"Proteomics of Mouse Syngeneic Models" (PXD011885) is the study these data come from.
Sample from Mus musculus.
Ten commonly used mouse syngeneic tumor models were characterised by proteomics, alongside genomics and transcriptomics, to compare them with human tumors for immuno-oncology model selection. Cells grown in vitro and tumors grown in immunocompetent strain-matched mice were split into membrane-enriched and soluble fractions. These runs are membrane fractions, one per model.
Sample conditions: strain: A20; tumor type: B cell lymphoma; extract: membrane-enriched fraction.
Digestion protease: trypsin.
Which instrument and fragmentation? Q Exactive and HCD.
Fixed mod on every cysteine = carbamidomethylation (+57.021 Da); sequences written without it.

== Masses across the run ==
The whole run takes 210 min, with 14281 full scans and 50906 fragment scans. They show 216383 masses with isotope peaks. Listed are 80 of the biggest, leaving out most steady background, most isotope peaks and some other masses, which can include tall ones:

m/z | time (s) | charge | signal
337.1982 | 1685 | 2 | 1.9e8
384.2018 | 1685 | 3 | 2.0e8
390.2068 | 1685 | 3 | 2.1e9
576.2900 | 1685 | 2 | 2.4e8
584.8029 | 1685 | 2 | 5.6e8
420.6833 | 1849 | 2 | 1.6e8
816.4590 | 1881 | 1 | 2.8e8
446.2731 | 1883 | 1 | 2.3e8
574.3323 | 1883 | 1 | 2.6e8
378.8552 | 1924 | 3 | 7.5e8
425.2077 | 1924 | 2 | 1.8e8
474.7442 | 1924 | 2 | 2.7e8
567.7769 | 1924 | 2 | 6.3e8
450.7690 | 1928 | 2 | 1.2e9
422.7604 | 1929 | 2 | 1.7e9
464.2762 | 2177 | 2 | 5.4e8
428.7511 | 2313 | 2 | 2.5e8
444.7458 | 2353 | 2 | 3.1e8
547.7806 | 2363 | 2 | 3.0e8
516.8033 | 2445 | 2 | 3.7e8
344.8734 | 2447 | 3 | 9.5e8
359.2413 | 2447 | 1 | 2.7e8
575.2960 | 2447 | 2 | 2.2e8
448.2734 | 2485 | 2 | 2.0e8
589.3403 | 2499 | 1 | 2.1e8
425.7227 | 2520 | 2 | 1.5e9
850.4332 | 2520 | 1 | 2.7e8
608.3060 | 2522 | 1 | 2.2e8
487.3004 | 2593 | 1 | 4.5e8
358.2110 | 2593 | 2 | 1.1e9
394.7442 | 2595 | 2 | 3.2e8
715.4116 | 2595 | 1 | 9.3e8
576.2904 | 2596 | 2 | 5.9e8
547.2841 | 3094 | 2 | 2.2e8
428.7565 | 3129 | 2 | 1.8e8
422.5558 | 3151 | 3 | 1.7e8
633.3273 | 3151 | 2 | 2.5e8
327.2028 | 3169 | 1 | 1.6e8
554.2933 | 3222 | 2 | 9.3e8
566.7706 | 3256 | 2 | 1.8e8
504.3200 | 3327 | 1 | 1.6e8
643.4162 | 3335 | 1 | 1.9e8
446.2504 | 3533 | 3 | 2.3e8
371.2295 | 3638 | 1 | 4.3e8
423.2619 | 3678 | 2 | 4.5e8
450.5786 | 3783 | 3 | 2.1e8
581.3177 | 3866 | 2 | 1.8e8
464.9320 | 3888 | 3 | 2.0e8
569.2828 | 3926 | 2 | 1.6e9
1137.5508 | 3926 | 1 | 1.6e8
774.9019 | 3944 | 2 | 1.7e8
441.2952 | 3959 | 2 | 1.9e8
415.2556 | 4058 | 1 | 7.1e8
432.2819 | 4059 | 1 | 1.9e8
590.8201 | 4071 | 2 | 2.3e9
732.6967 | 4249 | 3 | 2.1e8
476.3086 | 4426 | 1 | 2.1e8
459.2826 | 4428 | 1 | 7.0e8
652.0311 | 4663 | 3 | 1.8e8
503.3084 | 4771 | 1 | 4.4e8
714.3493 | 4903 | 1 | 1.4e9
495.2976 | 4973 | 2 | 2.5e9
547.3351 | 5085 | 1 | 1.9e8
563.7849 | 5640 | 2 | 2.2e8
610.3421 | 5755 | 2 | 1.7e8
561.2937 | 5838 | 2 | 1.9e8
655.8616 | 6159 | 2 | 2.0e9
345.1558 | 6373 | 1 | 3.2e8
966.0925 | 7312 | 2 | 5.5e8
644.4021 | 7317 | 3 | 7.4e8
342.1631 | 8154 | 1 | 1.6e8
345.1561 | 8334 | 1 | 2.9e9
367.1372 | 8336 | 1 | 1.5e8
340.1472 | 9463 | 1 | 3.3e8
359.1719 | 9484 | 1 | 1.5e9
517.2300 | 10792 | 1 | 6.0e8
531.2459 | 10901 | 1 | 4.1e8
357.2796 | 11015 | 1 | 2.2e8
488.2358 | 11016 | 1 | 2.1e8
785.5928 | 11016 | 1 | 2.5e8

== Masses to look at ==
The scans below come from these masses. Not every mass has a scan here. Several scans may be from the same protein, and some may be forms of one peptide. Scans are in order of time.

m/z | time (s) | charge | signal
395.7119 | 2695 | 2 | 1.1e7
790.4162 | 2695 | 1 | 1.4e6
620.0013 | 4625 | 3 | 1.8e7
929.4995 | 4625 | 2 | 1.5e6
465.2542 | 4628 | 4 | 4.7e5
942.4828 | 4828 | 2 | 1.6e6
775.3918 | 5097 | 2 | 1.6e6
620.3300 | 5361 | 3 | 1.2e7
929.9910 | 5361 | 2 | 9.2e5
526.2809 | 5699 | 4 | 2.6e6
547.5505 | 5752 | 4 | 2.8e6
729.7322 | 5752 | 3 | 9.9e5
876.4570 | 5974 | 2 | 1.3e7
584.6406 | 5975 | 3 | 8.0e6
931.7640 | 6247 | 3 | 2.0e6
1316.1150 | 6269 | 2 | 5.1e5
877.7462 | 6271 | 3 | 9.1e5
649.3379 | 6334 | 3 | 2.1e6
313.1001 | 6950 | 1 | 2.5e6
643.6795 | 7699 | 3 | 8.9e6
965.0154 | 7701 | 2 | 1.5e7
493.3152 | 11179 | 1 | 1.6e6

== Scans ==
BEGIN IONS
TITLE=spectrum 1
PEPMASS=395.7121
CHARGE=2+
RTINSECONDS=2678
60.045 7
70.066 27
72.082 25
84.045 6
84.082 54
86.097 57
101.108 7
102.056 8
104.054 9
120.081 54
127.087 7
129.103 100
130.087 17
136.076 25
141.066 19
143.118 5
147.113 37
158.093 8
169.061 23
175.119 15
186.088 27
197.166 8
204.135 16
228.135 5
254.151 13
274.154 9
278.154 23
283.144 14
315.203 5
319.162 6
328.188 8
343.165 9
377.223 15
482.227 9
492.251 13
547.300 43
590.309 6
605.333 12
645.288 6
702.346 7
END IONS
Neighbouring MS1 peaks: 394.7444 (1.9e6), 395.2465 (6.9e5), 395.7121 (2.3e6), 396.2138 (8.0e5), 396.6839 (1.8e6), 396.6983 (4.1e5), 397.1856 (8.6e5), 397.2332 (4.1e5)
Interpreted peaks: Imm-V (72.082), Imm-K-NH3 (84.082), Imm-L/I (86.097), Imm-K (101.108), Imm-M (104.054), y1-H2O (129.103), y1-NH3 (130.087), y1 (147.113), a2 (158.093), b2-NH3 (169.061), b2 (186.088), y2 (278.154), LDV internal (328.188), NLD internal (343.165), y3 (377.223), y4 (492.251), y5 (605.333), y6-NH3 (702.346)
Top candidate: ANLDVMK
Assignment confidence: 99%

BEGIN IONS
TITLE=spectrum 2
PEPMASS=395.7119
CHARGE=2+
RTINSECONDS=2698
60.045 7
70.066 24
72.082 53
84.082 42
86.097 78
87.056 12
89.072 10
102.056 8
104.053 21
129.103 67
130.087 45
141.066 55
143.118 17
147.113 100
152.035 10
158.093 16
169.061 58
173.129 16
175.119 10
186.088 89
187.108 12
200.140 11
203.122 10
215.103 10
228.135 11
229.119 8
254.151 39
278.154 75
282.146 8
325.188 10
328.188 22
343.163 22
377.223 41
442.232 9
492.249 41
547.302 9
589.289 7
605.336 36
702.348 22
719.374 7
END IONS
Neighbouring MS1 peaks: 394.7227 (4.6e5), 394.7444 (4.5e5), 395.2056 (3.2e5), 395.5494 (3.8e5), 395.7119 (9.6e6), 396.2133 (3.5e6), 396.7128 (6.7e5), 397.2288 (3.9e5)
Same precursor as scan 1 and at about the same time. Recurring here: that scan's b2, y1, y2, y3, y4 and y5.
Interpreted peaks: Imm-V (72.082), Imm-K-NH3 (84.082), Imm-L/I (86.097), Imm-N (87.056), Imm-M (104.053), y1-H2O (129.103), y1-NH3 (130.087), y1 (147.113), a2 (158.093), b2-NH3 (169.061), b2 (186.088), DV-CO internal (187.108), NL-CO internal (200.140), DV internal (215.103), NL internal (228.135), LD internal (229.119), y2 (278.154), b3-NH3 (282.146), LDV internal (328.188), NLD internal (343.163), y3 (377.223), NLDV internal (442.232), y4 (492.249), y5 (605.336), y6-NH3 (702.348), y6 (719.374)
Top candidate: ANLDVMK
Assignment confidence: 99%

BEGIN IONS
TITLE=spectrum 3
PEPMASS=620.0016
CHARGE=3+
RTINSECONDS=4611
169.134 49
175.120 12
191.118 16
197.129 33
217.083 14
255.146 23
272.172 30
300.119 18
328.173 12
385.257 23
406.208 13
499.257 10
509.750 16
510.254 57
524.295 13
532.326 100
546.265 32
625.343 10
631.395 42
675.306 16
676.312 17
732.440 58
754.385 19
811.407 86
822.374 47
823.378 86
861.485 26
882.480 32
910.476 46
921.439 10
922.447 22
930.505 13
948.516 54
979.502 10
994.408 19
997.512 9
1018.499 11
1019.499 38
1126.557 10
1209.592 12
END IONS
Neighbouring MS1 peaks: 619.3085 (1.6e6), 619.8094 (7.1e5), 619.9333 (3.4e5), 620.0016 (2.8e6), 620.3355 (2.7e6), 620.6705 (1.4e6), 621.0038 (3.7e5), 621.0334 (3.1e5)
Interpreted peaks: PV-CO internal (169.134), y1 (175.120), PV internal (197.129), SE internal (217.083), y2-NH3 (255.146), y2 (272.172), b3 (328.173), y3 (385.257), b8++ (406.208), b10++ (499.257), b5 (524.295), y4 (532.326), b6 (625.343), y5 (631.395), y6 (732.440), b7 (754.385), b8 (811.407), y7 (861.485), a9 (882.480), b9 (910.476), y8-H2O (930.505), y8 (948.516), b10-H2O (979.502), b10 (997.512), b11 (1126.557), b12-H2O (1209.592)
Top candidate: NGRPVTEGVSETVFLPR
Assignment confidence: 99%

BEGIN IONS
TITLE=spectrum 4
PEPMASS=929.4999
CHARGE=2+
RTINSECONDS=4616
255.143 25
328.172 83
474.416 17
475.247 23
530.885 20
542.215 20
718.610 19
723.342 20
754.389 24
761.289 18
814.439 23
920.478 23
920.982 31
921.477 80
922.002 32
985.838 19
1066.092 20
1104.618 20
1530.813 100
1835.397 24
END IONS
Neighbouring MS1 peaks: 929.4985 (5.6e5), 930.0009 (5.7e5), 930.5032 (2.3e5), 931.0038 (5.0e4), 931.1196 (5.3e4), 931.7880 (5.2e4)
Interpreted peaks: y2-NH3 (255.143), b3 (328.172), b7 (754.389), precursor-H2O++ (920.478), precursor-NH3++ (920.982), y10 (1104.618), y14 (1530.813)
Top candidate: NGRPVTEGVSETVFLPR
Assignment confidence: 60%

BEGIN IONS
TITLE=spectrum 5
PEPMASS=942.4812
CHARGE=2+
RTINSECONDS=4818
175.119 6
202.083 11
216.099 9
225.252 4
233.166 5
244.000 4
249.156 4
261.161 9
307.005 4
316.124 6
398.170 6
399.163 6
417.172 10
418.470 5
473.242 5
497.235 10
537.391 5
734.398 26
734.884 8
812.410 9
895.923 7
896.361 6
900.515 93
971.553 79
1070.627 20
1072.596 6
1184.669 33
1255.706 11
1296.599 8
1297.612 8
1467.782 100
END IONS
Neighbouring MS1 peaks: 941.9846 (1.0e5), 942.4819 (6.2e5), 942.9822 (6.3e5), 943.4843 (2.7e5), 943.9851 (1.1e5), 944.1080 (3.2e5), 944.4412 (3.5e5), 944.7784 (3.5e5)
Interpreted peaks: y1 (175.119), b2 (202.083), NT internal (216.099), b3 (316.124), PDAN internal (398.170), b4-H2O (399.163), b4 (417.172), PDANV internal (497.235), y14++ (734.398), b9-NH3 (896.361), y8 (900.515), y9 (971.553), y10 (1070.627), y11 (1184.669), y12 (1255.706), y14 (1467.782)
Top candidate: SNNTPDANVAPEVTVLSR
Assignment confidence: 99%

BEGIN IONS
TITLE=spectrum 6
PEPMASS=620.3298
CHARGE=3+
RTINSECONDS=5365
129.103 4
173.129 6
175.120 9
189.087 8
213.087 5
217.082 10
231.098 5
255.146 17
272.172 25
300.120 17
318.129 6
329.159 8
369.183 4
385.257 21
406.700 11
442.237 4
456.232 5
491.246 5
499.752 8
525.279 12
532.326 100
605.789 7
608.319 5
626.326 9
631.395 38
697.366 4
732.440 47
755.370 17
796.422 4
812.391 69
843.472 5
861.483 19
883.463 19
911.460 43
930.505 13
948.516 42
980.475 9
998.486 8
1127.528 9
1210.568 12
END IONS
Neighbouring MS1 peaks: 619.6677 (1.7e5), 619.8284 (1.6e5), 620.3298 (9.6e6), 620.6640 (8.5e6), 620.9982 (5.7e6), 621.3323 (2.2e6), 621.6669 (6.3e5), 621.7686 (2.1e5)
Against scan 3, the neutral mass is about 0.98 Da heavier. Recurring here: scan 3's y1, y2, y3, y4, y5, y6, y7 and y8. Moved by the same mass: scan 3's b3 to 329.159, b5 to 525.279, b6 to 626.326, b7 to 755.370, b8 to 812.391.
Interpreted peaks: y1 (175.120), SE-CO internal (189.087), TE-H2O internal (213.087), SE internal (217.082), TE internal (231.098), y2-NH3 (255.146), y2 (272.172), SET-H2O internal (300.120), SET internal (318.129), b3 (329.159), b7-H2O++ (369.183), y3 (385.257), b8++ (406.700), b9++ (456.232), b10++ (499.752), b5 (525.279), y4 (532.326), b12-H2O++ (605.789), b6-H2O (608.319), b6 (626.326), y5 (631.395), y6 (732.440), b7 (755.370), b8 (812.391), y7-H2O (843.472), y7 (861.483), a9 (883.463), b9 (911.460), y8-H2O (930.505), y8 (948.516), b10-H2O (980.475), b10 (998.486), b11 (1127.528), b12-H2O (1210.568)
Top candidate: N(deam)GRPVTEGVSETVFLPR
Assignment confidence: 98%

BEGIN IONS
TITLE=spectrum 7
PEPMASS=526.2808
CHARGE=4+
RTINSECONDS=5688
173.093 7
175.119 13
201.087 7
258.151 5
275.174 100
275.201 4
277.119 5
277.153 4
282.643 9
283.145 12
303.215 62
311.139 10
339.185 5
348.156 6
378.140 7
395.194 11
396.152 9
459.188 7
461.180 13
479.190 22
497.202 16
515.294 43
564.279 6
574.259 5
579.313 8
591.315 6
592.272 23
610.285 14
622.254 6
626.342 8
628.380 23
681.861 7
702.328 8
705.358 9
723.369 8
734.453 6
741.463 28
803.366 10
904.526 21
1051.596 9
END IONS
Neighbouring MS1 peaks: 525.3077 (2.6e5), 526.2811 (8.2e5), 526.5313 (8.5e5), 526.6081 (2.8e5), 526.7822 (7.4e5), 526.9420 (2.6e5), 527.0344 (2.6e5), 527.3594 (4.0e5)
Interpreted peaks: AE-CO internal (173.093), y1 (175.119), AE internal (201.087), y4++ (258.151), EF internal (277.119), FY-CO internal (283.145), y2 (303.215), FY internal (311.139), AEF internal (348.156), b3-H2O (378.140), b3 (396.152), b4-H2O (479.190), b4 (497.202), y4 (515.294), b5-H2O (592.272), b5 (610.285), y10++ (626.342), y5 (628.380), y11-NH3++ (681.861), b6-H2O (705.358), b6 (723.369), y6 (741.463), y7 (904.526), y8 (1051.596)
Top candidate: EEHTIIQAEFYLLPDKR
Assignment confidence: 99%

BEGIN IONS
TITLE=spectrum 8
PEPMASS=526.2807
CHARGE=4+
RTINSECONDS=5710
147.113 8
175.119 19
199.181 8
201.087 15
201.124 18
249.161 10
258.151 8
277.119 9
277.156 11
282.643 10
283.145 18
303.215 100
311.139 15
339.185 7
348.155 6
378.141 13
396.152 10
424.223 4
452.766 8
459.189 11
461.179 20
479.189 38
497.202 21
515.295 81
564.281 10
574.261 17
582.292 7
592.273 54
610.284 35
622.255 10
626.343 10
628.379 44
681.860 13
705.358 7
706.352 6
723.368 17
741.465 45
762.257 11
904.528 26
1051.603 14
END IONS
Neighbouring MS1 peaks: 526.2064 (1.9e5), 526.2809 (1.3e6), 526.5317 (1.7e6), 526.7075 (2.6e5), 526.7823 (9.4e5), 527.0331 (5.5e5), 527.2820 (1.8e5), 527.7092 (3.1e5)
Same precursor as scan 7 and at about the same time. Shared peaks include scan 7's y2, y4, y4++, y5, y6, y7, y8 and y10++.
Interpreted peaks: y1 (175.119), AE internal (201.087), YL-CO internal (249.161), y4++ (258.151), EF internal (277.119), YL internal (277.156), FY-CO internal (283.145), y2 (303.215), FY internal (311.139), AEF internal (348.155), b3-H2O (378.141), b3 (396.152), FYL internal (424.223), y7++ (452.766), b4-H2O (479.189), b4 (497.202), y4 (515.295), a5 (582.292), b5-H2O (592.273), b5 (610.284), y10++ (626.343), y5 (628.379), y11-NH3++ (681.860), b6-H2O (705.358), b6 (723.368), y6 (741.465), y7 (904.528), y8 (1051.603)
Top candidate: EEHTIIQAEFYLLPDKR
Assignment confidence: 99%

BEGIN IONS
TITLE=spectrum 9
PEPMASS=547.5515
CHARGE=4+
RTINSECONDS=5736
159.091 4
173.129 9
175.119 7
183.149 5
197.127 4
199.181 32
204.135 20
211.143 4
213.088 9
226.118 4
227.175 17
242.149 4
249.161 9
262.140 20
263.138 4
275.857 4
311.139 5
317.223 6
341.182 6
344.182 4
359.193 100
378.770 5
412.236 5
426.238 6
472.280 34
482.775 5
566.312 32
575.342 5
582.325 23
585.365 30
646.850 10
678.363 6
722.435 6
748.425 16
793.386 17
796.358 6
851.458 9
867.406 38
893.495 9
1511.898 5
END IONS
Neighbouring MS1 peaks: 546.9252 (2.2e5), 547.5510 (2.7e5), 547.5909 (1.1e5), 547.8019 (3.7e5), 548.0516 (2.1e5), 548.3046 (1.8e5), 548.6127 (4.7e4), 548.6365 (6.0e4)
Interpreted peaks: LP-CO internal (183.149), II-CO internal (199.181), LP internal (211.143), PD internal (213.088), II internal (227.175), IQ internal (242.149), y2 (262.140), FY internal (311.139), y3-H2O (341.182), y3 (359.193), b7++ (426.238), y4 (472.280), b8++ (482.775), b10++ (582.325), y5 (585.365), b11++ (646.850), y6 (748.425), b13-NH3++ (793.386), b7 (851.458)
Top candidate: IKEEHTIIQAEFYLLPDK
Assignment confidence: 99%

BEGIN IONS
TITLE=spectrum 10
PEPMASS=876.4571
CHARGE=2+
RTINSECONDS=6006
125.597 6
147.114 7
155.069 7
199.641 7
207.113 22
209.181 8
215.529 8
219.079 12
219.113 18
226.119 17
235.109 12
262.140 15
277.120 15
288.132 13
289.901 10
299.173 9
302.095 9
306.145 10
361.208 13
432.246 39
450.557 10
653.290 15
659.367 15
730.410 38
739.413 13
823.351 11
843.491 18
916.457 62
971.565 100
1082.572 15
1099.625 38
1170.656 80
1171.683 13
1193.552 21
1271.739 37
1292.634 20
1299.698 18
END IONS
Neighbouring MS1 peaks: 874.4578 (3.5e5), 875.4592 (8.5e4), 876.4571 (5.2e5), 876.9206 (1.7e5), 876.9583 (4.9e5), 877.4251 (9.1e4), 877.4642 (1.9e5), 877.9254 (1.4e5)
Interpreted peaks: y1 (147.114), SF-CO internal (207.113), b2 (219.113), SF internal (235.109), y2 (262.140), FE internal (277.120), b3-H2O (288.132), LAN internal (299.173), b3 (306.145), y3 (361.208), y4 (432.246), b6 (653.290), y6 (659.367), y7 (730.410), y8 (843.491), y10 (971.565), y11-NH3 (1082.572), y11 (1099.625), y12 (1170.656), y13 (1299.698)
Top candidate: FASFEAQGALANIAVDK
Assignment confidence: 99%

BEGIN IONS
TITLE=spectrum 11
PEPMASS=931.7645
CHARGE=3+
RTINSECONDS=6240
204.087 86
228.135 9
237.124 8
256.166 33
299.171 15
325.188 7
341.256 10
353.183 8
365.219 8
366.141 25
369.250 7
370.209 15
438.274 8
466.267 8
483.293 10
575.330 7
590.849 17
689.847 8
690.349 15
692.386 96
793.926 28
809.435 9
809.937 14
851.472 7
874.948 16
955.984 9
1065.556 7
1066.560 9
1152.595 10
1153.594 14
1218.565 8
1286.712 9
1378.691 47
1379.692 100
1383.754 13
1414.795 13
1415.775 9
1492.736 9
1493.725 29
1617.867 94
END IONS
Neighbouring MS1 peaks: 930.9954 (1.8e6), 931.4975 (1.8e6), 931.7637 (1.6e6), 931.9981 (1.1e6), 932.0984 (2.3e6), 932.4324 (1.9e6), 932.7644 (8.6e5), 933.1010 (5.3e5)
Interpreted peaks: none made
Top candidate: none found

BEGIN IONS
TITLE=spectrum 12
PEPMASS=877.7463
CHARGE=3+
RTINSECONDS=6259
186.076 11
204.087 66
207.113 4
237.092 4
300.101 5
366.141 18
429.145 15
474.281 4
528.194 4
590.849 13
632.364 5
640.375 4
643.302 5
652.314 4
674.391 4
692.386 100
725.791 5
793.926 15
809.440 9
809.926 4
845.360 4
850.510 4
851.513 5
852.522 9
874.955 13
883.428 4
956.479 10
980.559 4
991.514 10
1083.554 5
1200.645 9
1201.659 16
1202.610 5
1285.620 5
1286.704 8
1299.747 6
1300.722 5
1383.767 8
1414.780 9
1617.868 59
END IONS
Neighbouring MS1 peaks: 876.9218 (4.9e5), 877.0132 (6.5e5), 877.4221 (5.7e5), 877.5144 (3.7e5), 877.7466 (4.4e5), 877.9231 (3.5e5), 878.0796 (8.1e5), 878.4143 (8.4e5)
Interpreted peaks: ox HexNAc-H2O (186.076), ox HexNAc (204.087), a2 (207.113), ox HexHexNAc (366.141), y3 (474.281), ox Hex2HexNAc (528.194), y10++ (590.849), y5 (674.391), Y1++ (809.440), Y0 (1414.780), Y1 (1617.868)
Top candidate: FSPPVVN(HexNAc2Hex5)VTWLR
Assignment confidence: 90%

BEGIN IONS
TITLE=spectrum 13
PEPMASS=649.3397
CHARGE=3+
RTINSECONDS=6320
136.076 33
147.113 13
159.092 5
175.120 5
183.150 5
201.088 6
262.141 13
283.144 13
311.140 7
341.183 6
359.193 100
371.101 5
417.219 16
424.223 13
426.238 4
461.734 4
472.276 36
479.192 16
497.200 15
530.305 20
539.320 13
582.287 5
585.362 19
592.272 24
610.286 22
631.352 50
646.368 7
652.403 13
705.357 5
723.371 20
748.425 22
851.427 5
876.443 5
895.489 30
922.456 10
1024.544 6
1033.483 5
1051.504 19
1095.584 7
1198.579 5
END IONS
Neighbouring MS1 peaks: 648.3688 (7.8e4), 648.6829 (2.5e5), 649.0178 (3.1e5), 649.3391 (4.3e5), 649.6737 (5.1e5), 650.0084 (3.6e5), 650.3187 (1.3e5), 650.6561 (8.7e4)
Against scan 8, the neutral mass is about 156.10 Da lighter. Shared peaks include scan 8's b4, b5 and b6. Moved by the same mass: scan 8's y2 to 147.113 (y1 here), y4 to 359.193 (y3 here), y5 to 472.276 (y4 here), y6 to 585.362 (y5 here), y7 to 748.425 (y6 here).
Interpreted peaks: Imm-Y (136.076), y1 (147.113), AE internal (201.088), y2 (262.141), FY-CO internal (283.144), FY internal (311.140), y3-H2O (341.183), y3 (359.193), b7-H2O++ (417.219), FYL internal (424.223), b8++ (461.734), y4 (472.276), b4-H2O (479.192), b4 (497.200), a5 (582.287), y5 (585.362), b5-H2O (592.272), b5 (610.286), b6-H2O (705.357), b6 (723.371), y6 (748.425), b7 (851.427), y7 (895.489), b8 (922.456), y8 (1024.544), b9-H2O (1033.483), b9 (1051.504), y9 (1095.584), b10 (1198.579)
Top candidate: EEHTIIQAEFYLLPDK
Assignment confidence: 99%

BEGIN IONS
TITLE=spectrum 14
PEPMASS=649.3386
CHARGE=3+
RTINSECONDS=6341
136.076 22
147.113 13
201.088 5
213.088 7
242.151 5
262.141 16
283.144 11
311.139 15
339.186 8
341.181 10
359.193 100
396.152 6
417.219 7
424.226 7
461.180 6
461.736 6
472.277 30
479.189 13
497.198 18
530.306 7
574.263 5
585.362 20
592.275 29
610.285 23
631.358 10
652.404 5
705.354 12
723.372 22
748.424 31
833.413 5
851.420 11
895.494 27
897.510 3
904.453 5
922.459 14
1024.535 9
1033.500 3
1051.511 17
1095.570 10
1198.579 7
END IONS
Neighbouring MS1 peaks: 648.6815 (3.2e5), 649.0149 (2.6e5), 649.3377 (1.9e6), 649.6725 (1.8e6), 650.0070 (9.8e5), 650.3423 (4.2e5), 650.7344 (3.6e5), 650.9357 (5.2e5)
Same precursor as scan 13 and at about the same time. Shared peaks include scan 13's y2, y3, y4, y5, y6, y7, y8 and y9.
Interpreted peaks: Imm-Y (136.076), y1 (147.113), AE internal (201.088), PD internal (213.088), IQ internal (242.151), y2 (262.141), FY-CO internal (283.144), FY internal (311.139), y3-H2O (341.181), y3 (359.193), b3 (396.152), FYL internal (424.226), b8++ (461.736), y4 (472.277), b4-H2O (479.189), b4 (497.198), y5 (585.362), b5-H2O (592.275), b5 (610.285), b6-H2O (705.354), b6 (723.372), y6 (748.424), b7-H2O (833.413), b7 (851.420), y7 (895.494), b8-H2O (904.453), b8 (922.459), y8 (1024.535), b9-H2O (1033.500), b9 (1051.511), y9 (1095.570), b10 (1198.579)
Top candidate: EEHTIIQAEFYLLPDK
Assignment confidence: 99%

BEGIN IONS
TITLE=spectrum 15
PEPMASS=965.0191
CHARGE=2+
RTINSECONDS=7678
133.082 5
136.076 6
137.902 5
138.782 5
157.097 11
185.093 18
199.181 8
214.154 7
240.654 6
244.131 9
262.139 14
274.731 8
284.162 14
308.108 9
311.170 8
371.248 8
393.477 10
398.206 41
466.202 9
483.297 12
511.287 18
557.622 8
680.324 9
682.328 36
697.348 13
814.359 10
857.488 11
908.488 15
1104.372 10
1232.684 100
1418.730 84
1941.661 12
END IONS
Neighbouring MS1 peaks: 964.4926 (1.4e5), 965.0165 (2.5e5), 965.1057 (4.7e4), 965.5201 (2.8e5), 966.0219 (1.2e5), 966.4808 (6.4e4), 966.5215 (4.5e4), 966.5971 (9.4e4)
Interpreted peaks: a2 (157.097), b2 (185.093), y2-H2O (244.131), y2 (262.139), b3 (284.162), CF internal (308.108), PVN internal (311.170), b4 (398.206), b5 (511.287), b7-NH3 (680.324), y5 (682.328), b7 (697.348), y7 (908.488), y10 (1232.684), y12 (1418.730)
Top candidate: SPVNLGEPNILICFIDK
Assignment confidence: 99%

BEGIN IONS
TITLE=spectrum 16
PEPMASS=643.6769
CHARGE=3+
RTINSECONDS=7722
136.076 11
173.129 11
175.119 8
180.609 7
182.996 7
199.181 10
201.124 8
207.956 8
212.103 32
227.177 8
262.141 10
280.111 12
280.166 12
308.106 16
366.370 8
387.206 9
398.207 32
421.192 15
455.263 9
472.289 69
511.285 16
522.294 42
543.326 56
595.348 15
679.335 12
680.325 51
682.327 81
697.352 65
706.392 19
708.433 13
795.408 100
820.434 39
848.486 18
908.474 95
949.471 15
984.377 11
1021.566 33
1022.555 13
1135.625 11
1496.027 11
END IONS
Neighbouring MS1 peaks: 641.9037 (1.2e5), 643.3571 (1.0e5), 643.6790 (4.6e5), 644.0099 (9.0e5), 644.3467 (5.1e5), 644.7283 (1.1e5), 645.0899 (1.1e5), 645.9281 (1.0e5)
Same neutral mass as scan 15, in a different charge state. The peaks in common include scan 15's b4, b5, b7, y2, y5 and y7.
Interpreted peaks: IL-CO internal (199.181), PN internal (212.103), IL internal (227.177), y2 (262.141), CF-CO internal (280.111), CF internal (308.106), LIC internal (387.206), b4 (398.207), ICF internal (421.192), b5 (511.285), y4 (522.294), b7-H2O (679.335), b7-NH3 (680.325), y5 (682.327), b7 (697.352), y6 (795.408), y7 (908.474), y8 (1021.566), y9 (1135.625)
Top candidate: SPVNLGEPNILICFIDK
Assignment confidence: 99%

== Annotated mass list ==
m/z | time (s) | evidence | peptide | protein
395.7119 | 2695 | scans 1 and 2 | ANLDVMK | H-2 class II histocompatibility antigen, E-K alpha chain (P04224) (or a close relative)
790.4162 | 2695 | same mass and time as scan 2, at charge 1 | ANLDVMK | H-2 class II histocompatibility antigen, E-K alpha chain (P04224) (or a close relative)
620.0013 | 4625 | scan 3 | NGRPVTEGVSETVFLPR | H-2 class II histocompatibility antigen, E-K alpha chain (P04224) (or a close relative)
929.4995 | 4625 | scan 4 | NGRPVTEGVSETVFLPR (uncertain) | H-2 class II histocompatibility antigen, E-K alpha chain (P04224) (or a close relative), if the peptide is right
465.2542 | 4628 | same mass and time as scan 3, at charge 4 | NGRPVTEGVSETVFLPR | H-2 class II histocompatibility antigen, E-K alpha chain (P04224) (or a close relative)
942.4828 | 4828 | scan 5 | SNNTPDANVAPEVTVLSR | H-2 class II histocompatibility antigen, E-K alpha chain (P04224) (or a close relative)
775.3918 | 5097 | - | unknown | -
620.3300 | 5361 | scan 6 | N(deam)GRPVTEGVSETVFLPR | H-2 class II histocompatibility antigen, E-K alpha chain (P04224) (or a close relative)
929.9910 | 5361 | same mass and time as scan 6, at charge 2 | N(deam)GRPVTEGVSETVFLPR | H-2 class II histocompatibility antigen, E-K alpha chain (P04224) (or a close relative)
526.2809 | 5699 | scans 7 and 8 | EEHTIIQAEFYLLPDKR | H-2 class II histocompatibility antigen, E-K alpha chain (P04224) (or a close relative)
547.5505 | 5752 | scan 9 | IKEEHTIIQAEFYLLPDK | H-2 class II histocompatibility antigen, E-K alpha chain (P04224) (or a close relative)
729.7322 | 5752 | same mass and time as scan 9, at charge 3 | IKEEHTIIQAEFYLLPDK | H-2 class II histocompatibility antigen, E-K alpha chain (P04224) (or a close relative)
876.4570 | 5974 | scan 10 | FASFEAQGALANIAVDK | H-2 class II histocompatibility antigen, E-K alpha chain (P04224) (or a close relative)
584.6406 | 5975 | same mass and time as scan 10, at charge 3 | FASFEAQGALANIAVDK | H-2 class II histocompatibility antigen, E-K alpha chain (P04224) (or a close relative)
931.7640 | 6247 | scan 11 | unknown | -
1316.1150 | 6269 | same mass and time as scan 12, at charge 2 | FSPPVVN(HexNAc2Hex5)VTWLR | H-2 class II histocompatibility antigen, E-K alpha chain (P04224) (or a close relative)
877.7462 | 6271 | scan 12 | FSPPVVN(HexNAc2Hex5)VTWLR | H-2 class II histocompatibility antigen, E-K alpha chain (P04224) (or a close relative)
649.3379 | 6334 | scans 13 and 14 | EEHTIIQAEFYLLPDK | H-2 class II histocompatibility antigen, E-K alpha chain (P04224) (or a close relative)
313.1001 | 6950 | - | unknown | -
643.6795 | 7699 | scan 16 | SPVNLGEPNILICFIDK | H-2 class II histocompatibility antigen, E-K alpha chain (P04224) (or a close relative)
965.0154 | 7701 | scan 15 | SPVNLGEPNILICFIDK | H-2 class II histocompatibility antigen, E-K alpha chain (P04224) (or a close relative)
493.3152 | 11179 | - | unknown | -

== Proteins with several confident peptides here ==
- Scans 1, 2, 3, 5, 6, 7, 8, 9, 10, 12, 13, 14, 15 and 16: 9 peptides of H-2 class II histocompatibility antigen, E-K alpha chain (P04224). These scans cover residues 26-44, 76-99 and 102-165 of its 255 residues. Each could also come from a close relative. Scan 4 may belong here too.